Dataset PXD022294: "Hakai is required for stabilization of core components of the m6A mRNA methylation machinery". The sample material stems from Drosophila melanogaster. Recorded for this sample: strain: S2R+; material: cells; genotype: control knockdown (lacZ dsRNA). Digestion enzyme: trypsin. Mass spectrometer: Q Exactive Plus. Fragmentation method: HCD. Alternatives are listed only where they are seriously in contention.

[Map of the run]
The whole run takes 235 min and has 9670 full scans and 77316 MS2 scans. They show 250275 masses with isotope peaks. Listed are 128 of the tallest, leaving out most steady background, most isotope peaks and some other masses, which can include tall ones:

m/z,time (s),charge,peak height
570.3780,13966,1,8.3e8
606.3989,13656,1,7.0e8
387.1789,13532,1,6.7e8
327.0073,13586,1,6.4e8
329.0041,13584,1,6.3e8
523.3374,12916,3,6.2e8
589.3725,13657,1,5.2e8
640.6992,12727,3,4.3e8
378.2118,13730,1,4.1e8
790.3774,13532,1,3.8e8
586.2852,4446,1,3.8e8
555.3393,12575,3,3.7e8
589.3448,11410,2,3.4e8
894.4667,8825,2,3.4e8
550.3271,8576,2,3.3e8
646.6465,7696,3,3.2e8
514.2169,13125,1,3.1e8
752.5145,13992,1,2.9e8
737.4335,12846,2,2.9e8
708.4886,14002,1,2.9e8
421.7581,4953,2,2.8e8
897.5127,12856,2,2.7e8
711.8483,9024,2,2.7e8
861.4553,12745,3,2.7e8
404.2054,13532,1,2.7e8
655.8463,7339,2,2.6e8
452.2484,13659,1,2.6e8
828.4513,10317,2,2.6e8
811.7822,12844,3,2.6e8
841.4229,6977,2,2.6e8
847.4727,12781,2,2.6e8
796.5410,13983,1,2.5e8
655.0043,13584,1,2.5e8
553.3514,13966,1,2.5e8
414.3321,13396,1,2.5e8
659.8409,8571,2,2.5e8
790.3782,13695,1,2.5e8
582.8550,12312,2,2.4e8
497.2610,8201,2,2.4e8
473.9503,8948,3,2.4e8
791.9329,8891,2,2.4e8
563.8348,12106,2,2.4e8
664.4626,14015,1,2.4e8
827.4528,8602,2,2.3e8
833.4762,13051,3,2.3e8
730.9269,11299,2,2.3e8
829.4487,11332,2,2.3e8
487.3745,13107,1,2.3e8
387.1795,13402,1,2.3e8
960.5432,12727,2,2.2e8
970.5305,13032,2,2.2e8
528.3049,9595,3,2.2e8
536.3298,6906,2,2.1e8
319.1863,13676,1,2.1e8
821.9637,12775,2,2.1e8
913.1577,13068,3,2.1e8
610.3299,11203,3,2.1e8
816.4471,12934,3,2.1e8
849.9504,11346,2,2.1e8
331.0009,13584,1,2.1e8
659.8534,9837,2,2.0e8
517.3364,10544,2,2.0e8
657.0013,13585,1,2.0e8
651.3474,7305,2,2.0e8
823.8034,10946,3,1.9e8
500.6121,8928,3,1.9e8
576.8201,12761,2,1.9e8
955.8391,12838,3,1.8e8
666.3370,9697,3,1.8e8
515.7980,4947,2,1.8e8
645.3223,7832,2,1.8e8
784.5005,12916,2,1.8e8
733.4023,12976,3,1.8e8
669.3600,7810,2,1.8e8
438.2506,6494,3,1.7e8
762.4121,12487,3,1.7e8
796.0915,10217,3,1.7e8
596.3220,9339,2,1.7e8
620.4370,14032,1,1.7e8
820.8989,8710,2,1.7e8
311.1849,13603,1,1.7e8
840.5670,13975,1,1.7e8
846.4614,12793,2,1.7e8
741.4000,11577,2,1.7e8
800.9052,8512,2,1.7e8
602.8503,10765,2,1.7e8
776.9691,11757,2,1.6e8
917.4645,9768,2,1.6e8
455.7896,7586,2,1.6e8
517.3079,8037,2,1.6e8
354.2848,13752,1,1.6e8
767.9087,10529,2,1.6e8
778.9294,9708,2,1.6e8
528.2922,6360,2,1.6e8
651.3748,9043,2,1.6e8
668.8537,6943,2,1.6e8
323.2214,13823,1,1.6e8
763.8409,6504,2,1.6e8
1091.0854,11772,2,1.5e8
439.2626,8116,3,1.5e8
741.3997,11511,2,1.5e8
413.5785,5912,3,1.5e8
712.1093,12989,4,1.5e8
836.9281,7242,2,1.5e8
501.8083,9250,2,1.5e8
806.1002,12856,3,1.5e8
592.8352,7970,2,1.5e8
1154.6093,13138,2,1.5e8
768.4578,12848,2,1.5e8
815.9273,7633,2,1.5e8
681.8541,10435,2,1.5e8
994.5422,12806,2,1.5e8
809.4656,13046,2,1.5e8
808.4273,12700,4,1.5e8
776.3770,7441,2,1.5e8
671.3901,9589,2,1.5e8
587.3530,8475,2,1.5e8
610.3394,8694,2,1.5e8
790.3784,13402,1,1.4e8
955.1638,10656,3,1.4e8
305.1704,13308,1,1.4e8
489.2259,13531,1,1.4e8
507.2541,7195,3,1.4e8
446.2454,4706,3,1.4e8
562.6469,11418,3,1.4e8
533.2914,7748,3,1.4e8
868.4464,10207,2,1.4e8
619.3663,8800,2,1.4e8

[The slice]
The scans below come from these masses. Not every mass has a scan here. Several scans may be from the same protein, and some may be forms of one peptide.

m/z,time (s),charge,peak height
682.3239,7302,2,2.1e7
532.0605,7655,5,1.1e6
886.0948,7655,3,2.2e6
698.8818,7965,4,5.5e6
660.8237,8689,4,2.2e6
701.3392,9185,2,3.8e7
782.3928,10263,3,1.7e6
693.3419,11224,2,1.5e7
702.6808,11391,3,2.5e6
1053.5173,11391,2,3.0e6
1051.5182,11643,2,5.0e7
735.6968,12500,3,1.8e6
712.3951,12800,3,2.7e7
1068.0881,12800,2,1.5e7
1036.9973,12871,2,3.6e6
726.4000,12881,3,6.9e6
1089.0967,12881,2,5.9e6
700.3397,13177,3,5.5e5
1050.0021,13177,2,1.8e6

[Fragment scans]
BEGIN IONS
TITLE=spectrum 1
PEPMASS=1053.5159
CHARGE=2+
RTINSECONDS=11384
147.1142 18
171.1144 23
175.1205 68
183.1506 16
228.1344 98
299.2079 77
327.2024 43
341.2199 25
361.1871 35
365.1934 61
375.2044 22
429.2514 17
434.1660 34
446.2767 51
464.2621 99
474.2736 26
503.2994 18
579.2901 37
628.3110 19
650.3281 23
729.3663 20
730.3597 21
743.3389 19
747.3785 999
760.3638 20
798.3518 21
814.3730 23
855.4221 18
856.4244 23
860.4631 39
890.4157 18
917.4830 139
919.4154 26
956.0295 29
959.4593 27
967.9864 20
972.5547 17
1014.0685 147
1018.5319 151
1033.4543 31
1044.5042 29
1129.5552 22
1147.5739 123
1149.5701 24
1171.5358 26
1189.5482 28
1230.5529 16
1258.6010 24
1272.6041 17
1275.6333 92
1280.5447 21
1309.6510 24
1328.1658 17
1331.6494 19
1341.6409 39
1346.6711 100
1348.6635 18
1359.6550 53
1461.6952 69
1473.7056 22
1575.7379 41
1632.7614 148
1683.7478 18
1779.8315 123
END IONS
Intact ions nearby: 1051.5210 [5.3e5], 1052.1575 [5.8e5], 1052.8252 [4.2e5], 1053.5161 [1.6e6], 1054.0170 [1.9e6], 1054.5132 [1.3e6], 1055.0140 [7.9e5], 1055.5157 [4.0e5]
Top candidate: GIGVFGNDAQETGIPADVW[Trp->Kynurenin]R (probable)
Peak identities: {"175.1205": "y1", "365.1934": "y2", "464.2621": "y3", "579.2901": "y4", "650.3281": "y5", "747.3785": "y6", "860.4631": "y7", "917.4830": "y8", "1018.5319": "y9", "1147.5739": "y10", "1275.6333": "y11", "1346.6711": "y12", "1461.6952": "y13", "1575.7379": "y14", "1632.7614": "y15", "1779.8315": "y16", "890.4157": "y16(2+)", "171.1144": "b2", "228.1344": "b3", "327.2024": "b4", "474.2736": "b5", "760.3638": "b8", "959.4593": "b10", "1189.5482": "b12", "1359.6550": "b14", "729.3663": "y6-H2O", "730.3597": "y6-NH3", "1129.5552": "y10-H2O", "1258.6010": "y11-NH3", "628.3110": "b7-NH3", "743.3389": "b8-NH3", "814.3730": "b9-NH3", "1171.5358": "b12-H2O", "1341.6409": "b14-H2O", "299.2079": "a4", "446.2767": "a5", "1044.5042": "precursor-H2O(2+)", "361.1871": "internal GVFG", "434.1660": "internal FGND"}

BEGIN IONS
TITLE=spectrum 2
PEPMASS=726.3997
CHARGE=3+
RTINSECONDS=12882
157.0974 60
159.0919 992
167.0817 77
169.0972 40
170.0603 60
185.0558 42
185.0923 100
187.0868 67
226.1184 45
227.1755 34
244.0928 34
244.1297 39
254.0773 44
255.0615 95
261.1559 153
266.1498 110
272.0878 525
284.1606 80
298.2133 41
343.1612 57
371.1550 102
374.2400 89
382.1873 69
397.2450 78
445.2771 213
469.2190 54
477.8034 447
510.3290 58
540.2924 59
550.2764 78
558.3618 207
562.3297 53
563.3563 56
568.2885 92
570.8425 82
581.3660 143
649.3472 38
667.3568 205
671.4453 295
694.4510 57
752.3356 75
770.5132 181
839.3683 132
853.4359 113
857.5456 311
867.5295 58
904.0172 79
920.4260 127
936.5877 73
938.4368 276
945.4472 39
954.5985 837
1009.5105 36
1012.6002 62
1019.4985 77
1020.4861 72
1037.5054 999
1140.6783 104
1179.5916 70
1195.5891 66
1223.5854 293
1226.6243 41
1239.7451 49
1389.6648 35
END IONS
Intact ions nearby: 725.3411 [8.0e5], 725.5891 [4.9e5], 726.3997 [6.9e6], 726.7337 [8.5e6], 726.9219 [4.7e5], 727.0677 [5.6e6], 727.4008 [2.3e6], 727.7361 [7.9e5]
Top candidate: [Acetyl]-DNVPFHSVVWPSVLLAINK (favoured)
Peak identities: {"261.1559": "y2", "374.2400": "y3", "445.2771": "y4", "558.3618": "y5", "671.4453": "y6", "770.5132": "y7", "857.5456": "y8", "954.5985": "y9", "477.8034": "y9(2+)", "1140.6783": "y10", "570.8425": "y10(2+)", "1239.7451": "y11", "904.0172": "y16(2+)", "272.0878": "b2", "371.1550": "b3", "752.3356": "b6", "839.3683": "b7", "938.4368": "b8", "1037.5054": "b9", "1223.5854": "b10", "244.1297": "y2-NH3", "936.5877": "y9-H2O", "562.3297": "y10-NH3(2+)", "254.0773": "b2-H2O", "255.0615": "b2-NH3", "920.4260": "b8-H2O", "1019.4985": "b9-H2O", "1020.4861": "b9-NH3", "1389.6648": "b12-H2O", "244.0928": "a2", "343.1612": "a3", "1009.5105": "a9", "1195.5891": "a10", "157.0974": "internal PS-CO", "167.0817": "internal PS-H2O", "185.0923": "internal PS", "227.1755": "internal LL", "266.1498": "internal PSV-H2O", "284.1606": "internal PSV", "298.2133": "internal LLA", "382.1873": "internal PFH", "397.2450": "internal PSVL", "469.2190": "internal PFHS", "510.3290": "internal PSVLL", "568.2885": "internal PFHSV", "581.3660": "internal PSVLLA", "667.3568": "internal PFHSVV", "159.0919": "imm(W)"}

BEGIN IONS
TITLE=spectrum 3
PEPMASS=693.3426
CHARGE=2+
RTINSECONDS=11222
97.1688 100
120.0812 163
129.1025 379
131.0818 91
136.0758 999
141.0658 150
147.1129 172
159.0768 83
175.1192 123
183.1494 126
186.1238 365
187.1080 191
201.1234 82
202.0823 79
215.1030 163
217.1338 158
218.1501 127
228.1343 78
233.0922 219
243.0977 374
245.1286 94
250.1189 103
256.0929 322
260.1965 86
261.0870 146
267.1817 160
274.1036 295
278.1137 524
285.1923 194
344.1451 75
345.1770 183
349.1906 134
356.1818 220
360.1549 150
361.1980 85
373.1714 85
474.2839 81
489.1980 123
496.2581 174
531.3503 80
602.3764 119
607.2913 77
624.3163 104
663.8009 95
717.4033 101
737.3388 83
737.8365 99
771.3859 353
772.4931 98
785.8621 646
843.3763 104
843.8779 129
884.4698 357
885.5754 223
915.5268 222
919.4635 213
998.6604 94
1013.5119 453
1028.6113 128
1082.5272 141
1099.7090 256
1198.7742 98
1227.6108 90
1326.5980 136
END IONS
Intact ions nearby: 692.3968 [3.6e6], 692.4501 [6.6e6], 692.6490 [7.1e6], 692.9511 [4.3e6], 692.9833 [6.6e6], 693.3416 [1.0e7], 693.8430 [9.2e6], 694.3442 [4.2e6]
Top candidate: GTDVELFQFMAK (secure)
Peak identities: {"147.1129": "y1", "218.1501": "y2", "349.1906": "y3", "496.2581": "y4", "624.3163": "y5", "771.3859": "y6", "884.4698": "y7", "1013.5119": "y8", "1227.6108": "y10", "159.0768": "b2", "274.1036": "b3", "373.1714": "b4", "129.1025": "y1-H2O", "201.1234": "y2-NH3", "607.2913": "y5-NH3", "141.0658": "b2-H2O", "256.0929": "b3-H2O", "131.0818": "a2", "345.1770": "a4", "344.1451": "internal DVE", "120.0812": "imm(F)"}
Probable co-eluting peptide: GKVTILQLSALLK/2 at m/z 692.45, with b2 186.1238, y2 260.1965, b3 285.1923, y5 531.3503, y7 772.4931, y8 885.5754, y9 998.6604, y10 1099.7090, y11 1198.7742

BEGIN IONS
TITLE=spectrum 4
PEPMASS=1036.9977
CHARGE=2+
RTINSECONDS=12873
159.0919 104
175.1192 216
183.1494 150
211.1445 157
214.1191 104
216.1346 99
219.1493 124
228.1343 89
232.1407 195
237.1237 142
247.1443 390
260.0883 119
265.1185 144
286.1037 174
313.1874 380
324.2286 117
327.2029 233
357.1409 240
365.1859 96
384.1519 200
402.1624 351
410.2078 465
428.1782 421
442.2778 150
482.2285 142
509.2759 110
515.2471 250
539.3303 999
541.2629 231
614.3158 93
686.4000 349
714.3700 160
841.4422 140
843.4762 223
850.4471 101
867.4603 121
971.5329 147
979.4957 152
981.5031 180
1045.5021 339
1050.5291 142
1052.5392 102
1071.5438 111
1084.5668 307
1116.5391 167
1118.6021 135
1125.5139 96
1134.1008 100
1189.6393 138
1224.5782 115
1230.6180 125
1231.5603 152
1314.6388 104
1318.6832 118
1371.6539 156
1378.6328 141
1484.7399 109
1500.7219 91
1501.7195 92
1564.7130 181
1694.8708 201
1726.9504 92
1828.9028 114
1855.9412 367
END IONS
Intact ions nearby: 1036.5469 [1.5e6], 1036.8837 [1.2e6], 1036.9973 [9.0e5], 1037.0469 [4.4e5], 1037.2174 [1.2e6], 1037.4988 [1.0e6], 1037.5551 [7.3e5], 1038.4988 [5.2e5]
Top candidate: VFYVWFDAPFGYVSM[Oxidation]TK (secure)
Peak identities: {"482.2285": "y4", "1045.5021": "y9", "1116.5391": "y10", "1231.5603": "y11", "1378.6328": "y12", "1564.7130": "y13", "247.1443": "b2", "410.2078": "b3", "509.2759": "b4", "981.5031": "y9-CH4SO", "1052.5392": "y10-CH4SO", "1314.6388": "y12-CH4SO", "1500.7219": "y13-CH4SO", "219.1493": "a2", "159.0919": "imm(W)", "1501.7195": "y13-CH4SO M+1"}

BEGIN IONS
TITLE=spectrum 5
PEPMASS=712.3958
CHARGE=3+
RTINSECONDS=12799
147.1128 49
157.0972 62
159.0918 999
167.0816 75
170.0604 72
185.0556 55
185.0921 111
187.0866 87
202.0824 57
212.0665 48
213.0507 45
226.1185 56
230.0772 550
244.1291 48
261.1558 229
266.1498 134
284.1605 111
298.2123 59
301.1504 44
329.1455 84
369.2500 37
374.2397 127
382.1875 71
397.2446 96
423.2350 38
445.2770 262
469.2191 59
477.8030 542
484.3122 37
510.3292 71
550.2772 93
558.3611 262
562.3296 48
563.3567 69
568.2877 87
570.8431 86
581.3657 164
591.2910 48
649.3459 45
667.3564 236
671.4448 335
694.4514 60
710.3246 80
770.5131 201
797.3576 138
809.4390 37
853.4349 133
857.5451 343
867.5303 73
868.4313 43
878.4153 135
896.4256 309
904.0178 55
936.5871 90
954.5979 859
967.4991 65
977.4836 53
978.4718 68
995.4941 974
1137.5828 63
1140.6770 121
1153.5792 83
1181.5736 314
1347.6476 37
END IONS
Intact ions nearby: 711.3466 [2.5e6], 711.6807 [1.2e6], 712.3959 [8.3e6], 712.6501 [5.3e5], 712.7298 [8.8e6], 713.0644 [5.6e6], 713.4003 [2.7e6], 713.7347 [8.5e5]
Top candidate: DNVPFHSVVWPSVLLAINK (secure)
Peak identities: {"147.1128": "y1", "261.1558": "y2", "374.2397": "y3", "445.2770": "y4", "558.3611": "y5", "671.4448": "y6", "770.5131": "y7", "857.5451": "y8", "954.5979": "y9", "477.8030": "y9(2+)", "1140.6770": "y10", "570.8431": "y10(2+)", "904.0178": "y16(2+)", "230.0772": "b2", "329.1455": "b3", "710.3246": "b6", "797.3576": "b7", "896.4256": "b8", "995.4941": "b9", "1181.5736": "b10", "591.2910": "b10(2+)", "244.1291": "y2-NH3", "936.5871": "y9-H2O", "562.3296": "y10-NH3(2+)", "212.0665": "b2-H2O", "213.0507": "b2-NH3", "878.4153": "b8-H2O", "977.4836": "b9-H2O", "978.4718": "b9-NH3", "1347.6476": "b12-H2O", "202.0824": "a2", "301.1504": "a3", "868.4313": "a8", "967.4991": "a9", "1153.5792": "a10", "157.0972": "internal PS-CO", "167.0816": "internal PS-H2O", "185.0921": "internal PS", "266.1498": "internal PSV-H2O", "284.1605": "internal PSV", "298.2123": "internal LLA", "382.1875": "internal PFH", "397.2446": "internal PSVL", "423.2350": "internal HSVV", "469.2191": "internal PFHS", "510.3292": "internal PSVLL", "568.2877": "internal PFHSV", "581.3657": "internal PSVLLA", "667.3564": "internal PFHSVV", "159.0918": "imm(W)"}

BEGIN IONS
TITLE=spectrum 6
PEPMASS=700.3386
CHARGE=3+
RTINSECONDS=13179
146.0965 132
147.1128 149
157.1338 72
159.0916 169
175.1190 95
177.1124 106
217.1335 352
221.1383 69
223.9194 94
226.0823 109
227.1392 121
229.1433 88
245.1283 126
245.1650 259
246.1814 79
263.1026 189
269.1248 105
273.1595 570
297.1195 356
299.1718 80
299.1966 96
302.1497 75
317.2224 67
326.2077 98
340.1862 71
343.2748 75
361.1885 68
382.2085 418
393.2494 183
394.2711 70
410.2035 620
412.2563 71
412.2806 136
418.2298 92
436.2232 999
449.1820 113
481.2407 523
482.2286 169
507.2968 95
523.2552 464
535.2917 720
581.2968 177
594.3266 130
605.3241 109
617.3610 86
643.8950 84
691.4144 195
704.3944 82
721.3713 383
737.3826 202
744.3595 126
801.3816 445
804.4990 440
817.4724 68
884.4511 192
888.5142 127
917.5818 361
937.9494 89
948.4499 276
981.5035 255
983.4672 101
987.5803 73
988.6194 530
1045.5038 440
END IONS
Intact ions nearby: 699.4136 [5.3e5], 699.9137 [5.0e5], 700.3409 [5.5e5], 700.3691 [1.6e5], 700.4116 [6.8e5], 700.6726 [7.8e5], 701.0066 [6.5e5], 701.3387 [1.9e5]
Relative to scan 4, this peptide measures about 26.01 Da heavier. Recurring here: that scan's y4 and y9. Shifted by that mass: scan 4's b2 to 273.1595, b3 to 436.2232, b4 to 535.2917.
Top candidate: [Delta:H(2)C(2)]-VFYVWFDAPFGYVSM[Oxidation]TK (probable)
Peak identities: {"147.1128": "y1", "482.2286": "y4", "581.2968": "y5", "744.3595": "y6", "801.3816": "y7", "948.4499": "y8", "1045.5038": "y9", "523.2552": "y9(2+)", "273.1595": "b2", "436.2232": "b3", "535.2917": "b4", "721.3713": "b5", "983.4672": "b7", "418.2298": "y4-CH4SO", "737.3826": "y7-CH4SO", "884.4511": "y8-CH4SO", "981.5035": "y9-CH4SO", "245.1650": "a2", "507.2968": "a4", "217.1335": "internal PF-CO", "245.1283": "internal PF", "263.1026": "internal FD", "302.1497": "internal PFG", "449.1820": "internal WFD", "159.0916": "imm(W)"}

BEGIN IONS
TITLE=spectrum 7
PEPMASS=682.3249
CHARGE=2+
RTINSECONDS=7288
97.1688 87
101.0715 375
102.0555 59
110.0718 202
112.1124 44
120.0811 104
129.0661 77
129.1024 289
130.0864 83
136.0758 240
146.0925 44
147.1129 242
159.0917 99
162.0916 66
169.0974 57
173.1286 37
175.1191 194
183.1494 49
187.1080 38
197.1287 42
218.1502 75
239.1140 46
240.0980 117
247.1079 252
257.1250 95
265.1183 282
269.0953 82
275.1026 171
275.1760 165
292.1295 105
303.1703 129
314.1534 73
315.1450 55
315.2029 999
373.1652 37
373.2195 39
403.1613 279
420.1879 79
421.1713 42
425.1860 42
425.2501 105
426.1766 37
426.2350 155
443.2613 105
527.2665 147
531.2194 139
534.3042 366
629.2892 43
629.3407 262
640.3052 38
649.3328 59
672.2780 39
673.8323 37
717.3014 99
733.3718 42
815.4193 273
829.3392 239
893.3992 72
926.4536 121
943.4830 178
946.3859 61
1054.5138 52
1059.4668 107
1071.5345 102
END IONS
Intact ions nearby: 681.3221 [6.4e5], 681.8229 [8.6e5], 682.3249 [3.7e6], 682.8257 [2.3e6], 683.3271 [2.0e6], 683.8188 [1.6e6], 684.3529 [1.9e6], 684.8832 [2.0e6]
Top candidate: EYQQWWQPAK (secure)
Peak identities: {"147.1129": "y1", "218.1502": "y2", "315.2029": "y3", "443.2613": "y4", "629.3407": "y5", "815.4193": "y6", "943.4830": "y7", "1071.5345": "y8", "421.1713": "b3", "129.1024": "y1-H2O", "130.0864": "y1-NH3", "425.2501": "y4-H2O", "426.2350": "y4-NH3", "926.4536": "y7-NH3", "1054.5138": "y8-NH3", "275.1026": "b2-H2O", "403.1613": "b3-H2O", "531.2194": "b4-H2O", "717.3014": "b5-H2O", "102.0555": "a1", "265.1183": "a2", "169.0974": "internal PA", "257.1250": "internal QQ", "292.1295": "internal YQ", "315.1450": "internal QW", "373.1652": "internal WW", "420.1879": "internal YQQ", "101.0715": "imm(Q)", "136.0758": "imm(Y)", "159.0917": "imm(W)"}

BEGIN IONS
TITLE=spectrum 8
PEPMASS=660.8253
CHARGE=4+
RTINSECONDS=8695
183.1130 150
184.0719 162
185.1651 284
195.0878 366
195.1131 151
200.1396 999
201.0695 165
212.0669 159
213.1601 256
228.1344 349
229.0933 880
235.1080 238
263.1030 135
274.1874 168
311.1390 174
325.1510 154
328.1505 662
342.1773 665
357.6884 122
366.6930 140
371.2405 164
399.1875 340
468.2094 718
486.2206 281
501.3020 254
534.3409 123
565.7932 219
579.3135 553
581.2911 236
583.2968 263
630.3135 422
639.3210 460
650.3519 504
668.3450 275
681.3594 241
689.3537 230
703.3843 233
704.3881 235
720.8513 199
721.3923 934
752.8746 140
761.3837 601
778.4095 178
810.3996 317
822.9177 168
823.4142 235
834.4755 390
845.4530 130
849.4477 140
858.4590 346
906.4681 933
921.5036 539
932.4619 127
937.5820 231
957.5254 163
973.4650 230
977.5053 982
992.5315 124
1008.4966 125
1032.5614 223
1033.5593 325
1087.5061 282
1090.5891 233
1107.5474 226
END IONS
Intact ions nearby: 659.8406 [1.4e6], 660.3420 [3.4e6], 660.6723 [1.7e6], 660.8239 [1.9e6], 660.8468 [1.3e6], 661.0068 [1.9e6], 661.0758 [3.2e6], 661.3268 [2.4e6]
Top candidate: GHTLVSHIMATEYLNYEDGKFSK (probable)
Peak identities: {"681.3594": "y6", "810.3996": "y7", "973.4650": "y8", "1087.5061": "y9", "195.0878": "b2", "366.6930": "b7(2+)", "639.3210": "b12(2+)", "720.8513": "b13(2+)", "357.6884": "b7-H2O(2+)", "565.7932": "b11-H2O(2+)", "630.3135": "b12-H2O(2+)"}
Probable co-eluting peptide: NNLAGAEDLFVR/2 at m/z 659.84, with b2 229.0933, y2 274.1874, b3 342.1773, y4 534.3409, y6 778.4095, y7 849.4477, y8 906.4681, y9 977.5053, y10 1090.5891

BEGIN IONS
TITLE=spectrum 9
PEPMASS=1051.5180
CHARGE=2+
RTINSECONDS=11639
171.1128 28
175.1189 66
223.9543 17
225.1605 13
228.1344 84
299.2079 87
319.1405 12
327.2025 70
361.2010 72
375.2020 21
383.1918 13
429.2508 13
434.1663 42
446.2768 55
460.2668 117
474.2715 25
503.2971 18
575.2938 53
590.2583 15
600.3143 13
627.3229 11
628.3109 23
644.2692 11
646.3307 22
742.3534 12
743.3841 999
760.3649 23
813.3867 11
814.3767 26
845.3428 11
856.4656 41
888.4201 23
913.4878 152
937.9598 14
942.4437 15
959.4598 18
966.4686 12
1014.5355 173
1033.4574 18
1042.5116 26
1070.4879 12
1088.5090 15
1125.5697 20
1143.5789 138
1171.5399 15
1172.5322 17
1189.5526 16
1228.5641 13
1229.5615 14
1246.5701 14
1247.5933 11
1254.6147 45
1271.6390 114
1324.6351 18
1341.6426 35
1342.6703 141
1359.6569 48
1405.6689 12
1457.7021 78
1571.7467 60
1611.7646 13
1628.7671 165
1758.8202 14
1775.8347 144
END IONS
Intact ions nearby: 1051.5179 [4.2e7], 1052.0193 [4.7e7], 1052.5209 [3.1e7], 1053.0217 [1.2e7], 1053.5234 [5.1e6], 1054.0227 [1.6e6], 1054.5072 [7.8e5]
Against scan 1, this peptide measures about 4.00 Da lighter. The peaks in common include that scan's b3, b4, b5, b8, b10, b12, b14 and y1. Shifted by that mass: scan 1's y2 to 361.2010, y3 to 460.2668, y4 to 575.2938, y5 to 646.3307, y6 to 743.3841.
Top candidate: GIGVFGNDAQETGIPADVWR (secure)
Peak identities: {"175.1189": "y1", "361.2010": "y2", "460.2668": "y3", "575.2938": "y4", "646.3307": "y5", "743.3841": "y6", "856.4656": "y7", "913.4878": "y8", "1014.5355": "y9", "1143.5789": "y10", "1271.6390": "y11", "1342.6703": "y12", "1457.7021": "y13", "1571.7467": "y14", "1628.7671": "y15", "1775.8347": "y16", "888.4201": "y16(2+)", "937.9598": "y17(2+)", "966.4686": "y18(2+)", "171.1128": "b2", "228.1344": "b3", "327.2025": "b4", "474.2715": "b5", "760.3649": "b8", "959.4598": "b10", "1088.5090": "b11", "1189.5526": "b12", "1246.5701": "b13", "1359.6569": "b14", "1125.5697": "y10-H2O", "1254.6147": "y11-NH3", "1758.8202": "y16-NH3", "627.3229": "b7-H2O", "628.3109": "b7-NH3", "742.3534": "b8-H2O", "813.3867": "b9-H2O", "814.3767": "b9-NH3", "1070.4879": "b11-H2O", "1171.5399": "b12-H2O", "1172.5322": "b12-NH3", "1228.5641": "b13-H2O", "1341.6426": "b14-H2O", "299.2079": "a4", "446.2768": "a5", "1042.5116": "precursor-H2O(2+)", "319.1405": "internal FGN", "383.1918": "internal PADV", "434.1663": "internal FGND", "1229.5615": "b13-H2O M+1"}

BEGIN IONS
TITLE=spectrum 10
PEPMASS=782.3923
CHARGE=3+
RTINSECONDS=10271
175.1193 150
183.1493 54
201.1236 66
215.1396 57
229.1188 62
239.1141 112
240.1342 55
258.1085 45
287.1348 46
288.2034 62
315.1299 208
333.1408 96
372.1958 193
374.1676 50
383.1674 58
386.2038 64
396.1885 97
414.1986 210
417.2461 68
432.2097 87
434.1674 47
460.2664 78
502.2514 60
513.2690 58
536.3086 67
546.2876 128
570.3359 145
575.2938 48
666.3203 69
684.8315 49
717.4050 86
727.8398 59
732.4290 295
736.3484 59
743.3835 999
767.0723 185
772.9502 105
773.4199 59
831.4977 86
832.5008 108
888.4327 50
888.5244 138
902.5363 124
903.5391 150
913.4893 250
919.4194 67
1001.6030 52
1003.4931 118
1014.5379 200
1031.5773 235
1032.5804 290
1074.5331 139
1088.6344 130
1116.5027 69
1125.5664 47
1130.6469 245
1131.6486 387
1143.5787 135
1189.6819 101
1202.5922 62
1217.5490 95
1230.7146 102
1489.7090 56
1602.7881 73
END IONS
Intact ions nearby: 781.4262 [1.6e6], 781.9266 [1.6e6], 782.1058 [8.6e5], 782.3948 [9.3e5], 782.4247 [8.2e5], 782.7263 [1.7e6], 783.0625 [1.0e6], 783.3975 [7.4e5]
Against scan 9, this peptide measures about 243.13 Da heavier. The peaks in common include scan 9's y1, y3, y4, y6, y8, y9 and y10. Moved by the same mass: scan 9's b4 to 570.3359 (b6 here), b5 to 717.4050 (b7 here), b8 to 1003.4931 (b10 here), b10 to 1202.5922 (b12 here), b13 to 1489.7090 (b15 here).
Top candidate: SRGIGVFGNDAQETGIPADVWR (secure)
Peak identities: {"175.1193": "y1", "460.2664": "y3", "575.2938": "y4", "743.3835": "y6", "372.1958": "y6(2+)", "913.4893": "y8", "1014.5379": "y9", "1143.5787": "y10", "570.3359": "b6", "717.4050": "b7", "1003.4931": "b10", "502.2514": "b10(2+)", "1074.5331": "b11", "1202.5922": "b12", "666.3203": "b13(2+)", "1489.7090": "b15", "1602.7881": "b16", "1125.5664": "y10-H2O", "736.3484": "b15-H2O(2+)", "315.1299": "internal DAQ", "434.1674": "internal FGND"}

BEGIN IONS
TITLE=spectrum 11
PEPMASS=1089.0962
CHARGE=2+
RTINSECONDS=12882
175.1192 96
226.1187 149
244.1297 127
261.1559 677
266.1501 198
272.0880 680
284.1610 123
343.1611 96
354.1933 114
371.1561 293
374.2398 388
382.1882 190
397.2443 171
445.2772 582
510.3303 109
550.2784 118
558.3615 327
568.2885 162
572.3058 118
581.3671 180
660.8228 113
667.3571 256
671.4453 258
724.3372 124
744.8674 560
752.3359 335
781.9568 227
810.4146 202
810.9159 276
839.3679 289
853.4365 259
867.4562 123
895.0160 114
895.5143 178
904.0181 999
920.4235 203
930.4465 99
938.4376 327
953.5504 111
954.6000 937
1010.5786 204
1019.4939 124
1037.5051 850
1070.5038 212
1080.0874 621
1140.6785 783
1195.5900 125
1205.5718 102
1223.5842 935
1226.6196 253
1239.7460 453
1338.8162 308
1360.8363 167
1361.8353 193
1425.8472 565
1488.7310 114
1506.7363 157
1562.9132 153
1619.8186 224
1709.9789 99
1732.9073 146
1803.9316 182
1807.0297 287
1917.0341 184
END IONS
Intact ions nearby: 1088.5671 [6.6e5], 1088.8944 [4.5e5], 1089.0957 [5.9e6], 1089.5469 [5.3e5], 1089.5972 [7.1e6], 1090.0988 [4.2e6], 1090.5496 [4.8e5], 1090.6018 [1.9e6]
Top candidate: [Acetyl]-DNVPFHSVVWPSVLLAINK (outside chance)
Peak identities: {"261.1559": "y2", "374.2398": "y3", "445.2772": "y4", "558.3615": "y5", "671.4453": "y6", "954.6000": "y9", "1140.6785": "y10", "1239.7460": "y11", "1338.8162": "y12", "1425.8472": "y13", "1562.9132": "y14", "781.9568": "y14(2+)", "1709.9789": "y15", "1807.0297": "y16", "904.0181": "y16(2+)", "953.5504": "y17(2+)", "1010.5786": "y18(2+)", "272.0880": "b2", "371.1561": "b3", "752.3359": "b6", "839.3679": "b7", "938.4376": "b8", "1037.5051": "b9", "1223.5842": "b10", "660.8228": "b11(2+)", "1506.7363": "b13", "1619.8186": "b14", "810.4146": "b14(2+)", "1732.9073": "b15", "1803.9316": "b16", "1917.0341": "b17", "244.1297": "y2-NH3", "895.0160": "y16-H2O(2+)", "920.4235": "b8-H2O", "1019.4939": "b9-H2O", "1205.5718": "b10-H2O", "1488.7310": "b13-H2O", "744.8674": "b13-H2O(2+)", "343.1611": "a3", "724.3372": "a6", "1195.5900": "a10", "1080.0874": "precursor-H2O(2+)", "266.1501": "internal PSV-H2O", "284.1610": "internal PSV", "382.1882": "internal PFH", "397.2443": "internal PSVL", "510.3303": "internal PSVLL", "568.2885": "internal PFHSV", "581.3671": "internal PSVLLA", "667.3571": "internal PFHSVV", "810.9159": "b14(2+) M+1", "895.5143": "y16-H2O(2+) M+1"}

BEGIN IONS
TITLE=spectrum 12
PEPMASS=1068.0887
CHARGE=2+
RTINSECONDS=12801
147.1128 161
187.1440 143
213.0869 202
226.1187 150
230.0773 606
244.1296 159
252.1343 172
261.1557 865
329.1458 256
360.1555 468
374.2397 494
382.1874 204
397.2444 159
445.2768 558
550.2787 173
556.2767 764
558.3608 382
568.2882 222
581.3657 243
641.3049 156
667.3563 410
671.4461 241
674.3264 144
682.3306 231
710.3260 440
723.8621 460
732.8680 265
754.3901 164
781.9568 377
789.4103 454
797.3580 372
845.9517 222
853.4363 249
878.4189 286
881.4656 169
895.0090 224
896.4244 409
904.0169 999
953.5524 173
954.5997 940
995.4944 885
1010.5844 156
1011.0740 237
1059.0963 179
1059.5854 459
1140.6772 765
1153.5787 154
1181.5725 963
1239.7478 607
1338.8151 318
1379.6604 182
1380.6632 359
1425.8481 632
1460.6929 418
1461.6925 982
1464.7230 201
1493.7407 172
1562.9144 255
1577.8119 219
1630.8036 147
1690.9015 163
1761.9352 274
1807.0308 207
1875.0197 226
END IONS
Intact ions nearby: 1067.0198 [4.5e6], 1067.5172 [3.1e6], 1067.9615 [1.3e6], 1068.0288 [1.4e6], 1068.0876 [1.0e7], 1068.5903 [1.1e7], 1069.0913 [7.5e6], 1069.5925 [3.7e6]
The same neutral mass as scan 5, at another charge and at about the same time. Recurring here: that scan's y2, y3, y4, y5, y6, y9, y10 and y16(2+).
Top candidate: DNVPFHSVVWPSVLLAINK (secure)
Peak identities: {"147.1128": "y1", "261.1557": "y2", "374.2397": "y3", "445.2768": "y4", "558.3608": "y5", "671.4461": "y6", "954.5997": "y9", "1140.6772": "y10", "1239.7478": "y11", "1338.8151": "y12", "1425.8481": "y13", "1562.9144": "y14", "781.9568": "y14(2+)", "1807.0308": "y16", "904.0169": "y16(2+)", "953.5524": "y17(2+)", "230.0773": "b2", "329.1458": "b3", "710.3260": "b6", "797.3580": "b7", "896.4244": "b8", "995.4944": "b9", "1181.5725": "b10", "1464.7230": "b13", "732.8680": "b13(2+)", "1577.8119": "b14", "789.4103": "b14(2+)", "1690.9015": "b15", "845.9517": "b15(2+)", "1761.9352": "b16", "881.4656": "b16(2+)", "1875.0197": "b17", "244.1296": "y2-NH3", "895.0090": "y16-H2O(2+)", "878.4189": "b8-H2O", "674.3264": "b12-H2O(2+)", "723.8621": "b13-H2O(2+)", "682.3306": "a6", "1153.5787": "a10", "382.1874": "internal PFH", "397.2444": "internal PSVL", "568.2882": "internal PFHSV", "581.3657": "internal PSVLLA", "667.3563": "internal PFHSVV"}

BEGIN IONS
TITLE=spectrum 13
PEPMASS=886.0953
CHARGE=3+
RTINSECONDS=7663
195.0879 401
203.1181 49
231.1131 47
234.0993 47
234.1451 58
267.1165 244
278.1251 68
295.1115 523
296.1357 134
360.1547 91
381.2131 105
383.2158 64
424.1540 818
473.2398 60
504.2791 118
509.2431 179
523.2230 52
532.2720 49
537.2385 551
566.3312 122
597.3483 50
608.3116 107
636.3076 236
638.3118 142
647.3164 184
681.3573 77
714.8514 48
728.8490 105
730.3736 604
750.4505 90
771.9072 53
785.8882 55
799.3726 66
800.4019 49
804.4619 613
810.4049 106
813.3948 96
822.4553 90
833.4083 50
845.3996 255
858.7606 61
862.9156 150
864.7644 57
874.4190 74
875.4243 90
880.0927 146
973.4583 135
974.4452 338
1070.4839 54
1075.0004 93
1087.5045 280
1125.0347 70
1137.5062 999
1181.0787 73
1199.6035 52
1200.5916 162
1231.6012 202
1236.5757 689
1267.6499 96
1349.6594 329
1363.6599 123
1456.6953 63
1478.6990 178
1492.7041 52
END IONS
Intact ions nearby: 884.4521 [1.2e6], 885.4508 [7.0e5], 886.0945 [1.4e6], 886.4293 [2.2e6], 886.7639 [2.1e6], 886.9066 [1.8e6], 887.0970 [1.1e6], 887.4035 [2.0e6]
Relative to scan 8, the neutral mass is about 15.99 Da heavier. Shared peaks include that scan's b2, y6, y7, y8 and y9. Shifted by that mass, divided by the ion's charge: scan 8's b12(2+) to 647.3164, b13(2+) to 728.8490.
Top candidate: GHTLVSHIM[Oxidation]ATEYLNYEDGKFSK (secure)
Peak identities: {"234.1451": "y2", "381.2131": "y3", "566.3312": "y5", "681.3573": "y6", "810.4049": "y7", "973.4583": "y8", "1087.5045": "y9", "1200.5916": "y10", "1363.6599": "y11", "1492.7041": "y12", "1075.0004": "y18(2+)", "1181.0787": "y20(2+)", "1231.6012": "y21(2+)", "195.0879": "b2", "296.1357": "b3", "532.2720": "b10(2+)", "647.3164": "b12(2+)", "1456.6953": "b13", "728.8490": "b13(2+)", "1070.4839": "y9-NH3", "1199.6035": "y21-CH4SO(2+)", "278.1251": "b3-H2O", "638.3118": "b12-H2O(2+)", "833.4083": "b15-H2O(2+)", "864.7644": "precursor-CH4SO(3+)", "880.0927": "precursor-H2O(3+)"}
Probable co-eluting peptide: M[Oxidation]FEIVYEDPETQQK/2 at m/z 886.90, with b2 295.1115, b3 424.1540, y4 504.2791, b4 537.2385, b5 636.3076, y6 730.3736, b6 799.3726, y7 845.3996, y8 974.4452, y9 1137.5062, y10 1236.5757, y11 1349.6594, y12 1478.6990

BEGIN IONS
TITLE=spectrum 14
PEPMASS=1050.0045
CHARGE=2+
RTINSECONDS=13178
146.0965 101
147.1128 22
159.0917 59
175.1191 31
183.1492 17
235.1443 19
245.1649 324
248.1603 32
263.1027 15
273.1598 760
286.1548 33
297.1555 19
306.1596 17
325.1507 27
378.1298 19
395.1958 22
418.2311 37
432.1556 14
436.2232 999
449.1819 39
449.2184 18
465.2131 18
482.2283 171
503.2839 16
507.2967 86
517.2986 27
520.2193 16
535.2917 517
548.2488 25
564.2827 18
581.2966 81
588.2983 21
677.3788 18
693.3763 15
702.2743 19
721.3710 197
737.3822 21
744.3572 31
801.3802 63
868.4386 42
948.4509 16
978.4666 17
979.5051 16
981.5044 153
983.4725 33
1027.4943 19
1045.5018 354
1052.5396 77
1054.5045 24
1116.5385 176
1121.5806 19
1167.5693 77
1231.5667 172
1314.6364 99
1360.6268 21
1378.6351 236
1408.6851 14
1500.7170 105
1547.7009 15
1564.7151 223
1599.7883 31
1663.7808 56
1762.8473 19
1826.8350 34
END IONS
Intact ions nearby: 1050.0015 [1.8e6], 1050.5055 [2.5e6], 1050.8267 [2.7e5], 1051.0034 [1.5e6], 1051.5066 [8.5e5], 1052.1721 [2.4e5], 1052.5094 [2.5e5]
The same neutral mass as scan 6, in a different charge state and at about the same time. Recurring here: that scan's b7, y1, y4, y5, y6, y7, y8 and y9.
Top candidate: [Delta:H(2)C(2)]-VFYVWFDAPFGYVSM[Oxidation]TK (probable)
Peak identities: {"147.1128": "y1", "248.1603": "y2", "395.1958": "y3", "482.2283": "y4", "581.2966": "y5", "744.3572": "y6", "801.3802": "y7", "948.4509": "y8", "1045.5018": "y9", "1116.5385": "y10", "1231.5667": "y11", "1378.6351": "y12", "1564.7151": "y13", "1663.7808": "y14", "1826.8350": "y15", "273.1598": "b2", "436.2232": "b3", "535.2917": "b4", "721.3710": "b5", "868.4386": "b6", "983.4725": "b7", "1054.5045": "b8", "418.2311": "y4-CH4SO", "517.2986": "y5-CH4SO", "737.3822": "y7-CH4SO", "981.5044": "y9-CH4SO", "1027.4943": "y9-H2O", "1052.5396": "y10-CH4SO", "1167.5693": "y11-CH4SO", "1314.6364": "y12-CH4SO", "1360.6268": "y12-H2O", "1500.7170": "y13-CH4SO", "1547.7009": "y13-NH3", "1599.7883": "y14-CH4SO", "1762.8473": "y15-CH4SO", "245.1649": "a2", "507.2967": "a4", "693.3763": "a5", "263.1027": "internal FD", "286.1548": "internal VW", "449.1819": "internal WFD", "449.2184": "internal YVW", "465.2131": "internal PFGY", "520.2193": "internal WFDA", "548.2488": "internal VWFD", "564.2827": "internal PFGYV", "159.0917": "imm(W)"}

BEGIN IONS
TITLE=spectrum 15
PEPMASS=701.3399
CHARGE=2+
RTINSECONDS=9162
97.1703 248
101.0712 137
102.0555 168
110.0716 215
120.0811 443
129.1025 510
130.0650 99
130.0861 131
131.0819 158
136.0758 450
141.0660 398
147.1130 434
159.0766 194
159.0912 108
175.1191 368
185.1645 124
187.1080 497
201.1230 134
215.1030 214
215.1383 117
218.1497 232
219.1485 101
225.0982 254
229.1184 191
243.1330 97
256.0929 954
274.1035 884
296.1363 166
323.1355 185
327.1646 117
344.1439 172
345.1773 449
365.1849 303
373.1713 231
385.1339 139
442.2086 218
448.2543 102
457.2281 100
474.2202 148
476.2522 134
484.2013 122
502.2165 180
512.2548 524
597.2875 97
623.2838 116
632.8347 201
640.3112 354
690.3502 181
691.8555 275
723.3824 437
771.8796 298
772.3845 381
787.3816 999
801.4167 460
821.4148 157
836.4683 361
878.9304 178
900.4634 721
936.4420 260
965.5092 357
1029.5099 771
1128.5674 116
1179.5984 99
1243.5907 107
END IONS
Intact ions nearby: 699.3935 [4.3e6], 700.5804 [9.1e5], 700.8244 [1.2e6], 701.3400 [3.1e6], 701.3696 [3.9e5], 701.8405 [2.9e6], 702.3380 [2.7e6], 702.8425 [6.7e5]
Compared with scan 3, the neutral mass is about 15.99 Da heavier. The peaks in common include that scan's b2, b3, b4, y1 and y2. Shifted by that mass: scan 3's y3 to 365.1849, y4 to 512.2548, y5 to 640.3112, y6 to 787.3816, y7 to 900.4634.
Top candidate: GTDVELFQFM[Oxidation]AK (secure)
Peak identities: {"147.1130": "y1", "218.1497": "y2", "365.1849": "y3", "512.2548": "y4", "640.3112": "y5", "787.3816": "y6", "900.4634": "y7", "1029.5099": "y8", "1128.5674": "y9", "1243.5907": "y10", "159.0766": "b2", "274.1035": "b3", "373.1713": "b4", "502.2165": "b5", "129.1025": "y1-H2O", "130.0861": "y1-NH3", "201.1230": "y2-NH3", "448.2543": "y4-CH4SO", "623.2838": "y5-NH3", "723.3824": "y6-CH4SO", "836.4683": "y7-CH4SO", "965.5092": "y8-CH4SO", "1179.5984": "y10-CH4SO", "141.0660": "b2-H2O", "256.0929": "b3-H2O", "484.2013": "b5-H2O", "597.2875": "b6-H2O", "131.0819": "a2", "345.1773": "a4", "474.2202": "a5", "187.1080": "internal DV-CO", "215.1030": "internal DV", "215.1383": "internal EL-CO", "229.1184": "internal VE", "243.1330": "internal EL", "344.1439": "internal DVE", "457.2281": "internal DVEL", "101.0712": "imm(Q)", "102.0555": "imm(E)", "120.0811": "imm(F)"}

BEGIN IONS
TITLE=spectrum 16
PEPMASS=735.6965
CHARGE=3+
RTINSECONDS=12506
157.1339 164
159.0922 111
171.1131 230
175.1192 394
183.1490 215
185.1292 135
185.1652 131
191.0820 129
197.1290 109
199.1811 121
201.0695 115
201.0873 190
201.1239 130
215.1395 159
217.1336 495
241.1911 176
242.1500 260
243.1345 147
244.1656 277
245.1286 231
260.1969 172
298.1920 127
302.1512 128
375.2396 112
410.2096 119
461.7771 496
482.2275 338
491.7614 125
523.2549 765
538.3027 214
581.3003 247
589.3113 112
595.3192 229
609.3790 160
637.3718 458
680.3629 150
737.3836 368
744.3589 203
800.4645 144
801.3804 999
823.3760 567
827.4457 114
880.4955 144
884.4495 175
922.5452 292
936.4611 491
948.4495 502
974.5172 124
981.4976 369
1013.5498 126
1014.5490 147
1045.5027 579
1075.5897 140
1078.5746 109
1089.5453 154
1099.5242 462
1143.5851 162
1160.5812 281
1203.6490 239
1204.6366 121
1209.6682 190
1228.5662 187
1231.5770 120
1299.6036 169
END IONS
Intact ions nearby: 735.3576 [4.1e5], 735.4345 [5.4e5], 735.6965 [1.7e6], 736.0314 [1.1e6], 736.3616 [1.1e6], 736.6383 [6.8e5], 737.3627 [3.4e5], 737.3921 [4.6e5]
Against scan 4, this peptide measures about 132.09 Da heavier. Recurring here: that scan's y4, y9 and y11.
Top candidate: KVFYVW[Trp->Kynurenin]FDAPFGYVSM[Oxidation]TK (probable)
Peak identities: {"482.2275": "y4", "581.3003": "y5", "744.3589": "y6", "801.3804": "y7", "948.4495": "y8", "1045.5027": "y9", "523.2549": "y9(2+)", "1231.5770": "y11", "375.2396": "b3", "538.3027": "b4", "637.3718": "b5", "827.4457": "b6", "974.5172": "b7", "1089.5453": "b8", "1160.5812": "b9", "680.3629": "y6-CH4SO", "737.3836": "y7-CH4SO", "884.4495": "y8-CH4SO", "1099.5242": "y10-NH3", "609.3790": "a5", "302.1512": "internal PFG", "410.2096": "internal VFY", "159.0922": "imm(W)"}

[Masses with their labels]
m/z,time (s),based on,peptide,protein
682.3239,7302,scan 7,EYQQWWQPAK,MetRS
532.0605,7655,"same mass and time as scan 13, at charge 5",GHTLVSHIM[Oxidation]ATEYLNYEDGKFSK,MetRS
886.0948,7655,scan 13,GHTLVSHIM[Oxidation]ATEYLNYEDGKFSK,MetRS
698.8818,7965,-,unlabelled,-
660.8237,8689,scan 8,GHTLVSHIMATEYLNYEDGKFSK,MetRS
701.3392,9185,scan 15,GTDVELFQFM[Oxidation]AK,MetRS
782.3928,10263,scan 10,SRGIGVFGNDAQETGIPADVWR,MetRS
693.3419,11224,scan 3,GTDVELFQFMAK,MetRS
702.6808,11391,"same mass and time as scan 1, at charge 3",GIGVFGNDAQETGIPADVW[Trp->Kynurenin]R,MetRS
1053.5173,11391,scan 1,GIGVFGNDAQETGIPADVW[Trp->Kynurenin]R,MetRS
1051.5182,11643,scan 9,GIGVFGNDAQETGIPADVWR,MetRS
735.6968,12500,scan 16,KVFYVW[Trp->Kynurenin]FDAPFGYVSM[Oxidation]TK,MetRS
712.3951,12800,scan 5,DNVPFHSVVWPSVLLAINK,MetRS
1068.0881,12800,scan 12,DNVPFHSVVWPSVLLAINK,MetRS
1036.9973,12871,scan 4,VFYVWFDAPFGYVSM[Oxidation]TK,MetRS
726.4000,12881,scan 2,[Acetyl]-DNVPFHSVVWPSVLLAINK (uncertain),"MetRS, if the peptide is right"
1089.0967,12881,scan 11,[Acetyl]-DNVPFHSVVWPSVLLAINK (only a guess),"MetRS, if the peptide is right"
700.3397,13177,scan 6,[Delta:H(2)C(2)]-VFYVWFDAPFGYVSM[Oxidation]TK,MetRS
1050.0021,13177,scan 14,[Delta:H(2)C(2)]-VFYVWFDAPFGYVSM[Oxidation]TK,MetRS

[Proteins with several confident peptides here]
- Scans 1, 3, 4, 5, 6, 7, 8, 9, 10, 12, 13, 14, 15 and 16: 8 peptides of Methionine--tRNA ligase, cytoplasmic (MetRS, A1ZBE9). These scans cover residues 503-520 and 525-610 of its 1022 residues. Scans 2 and 11 may belong here too.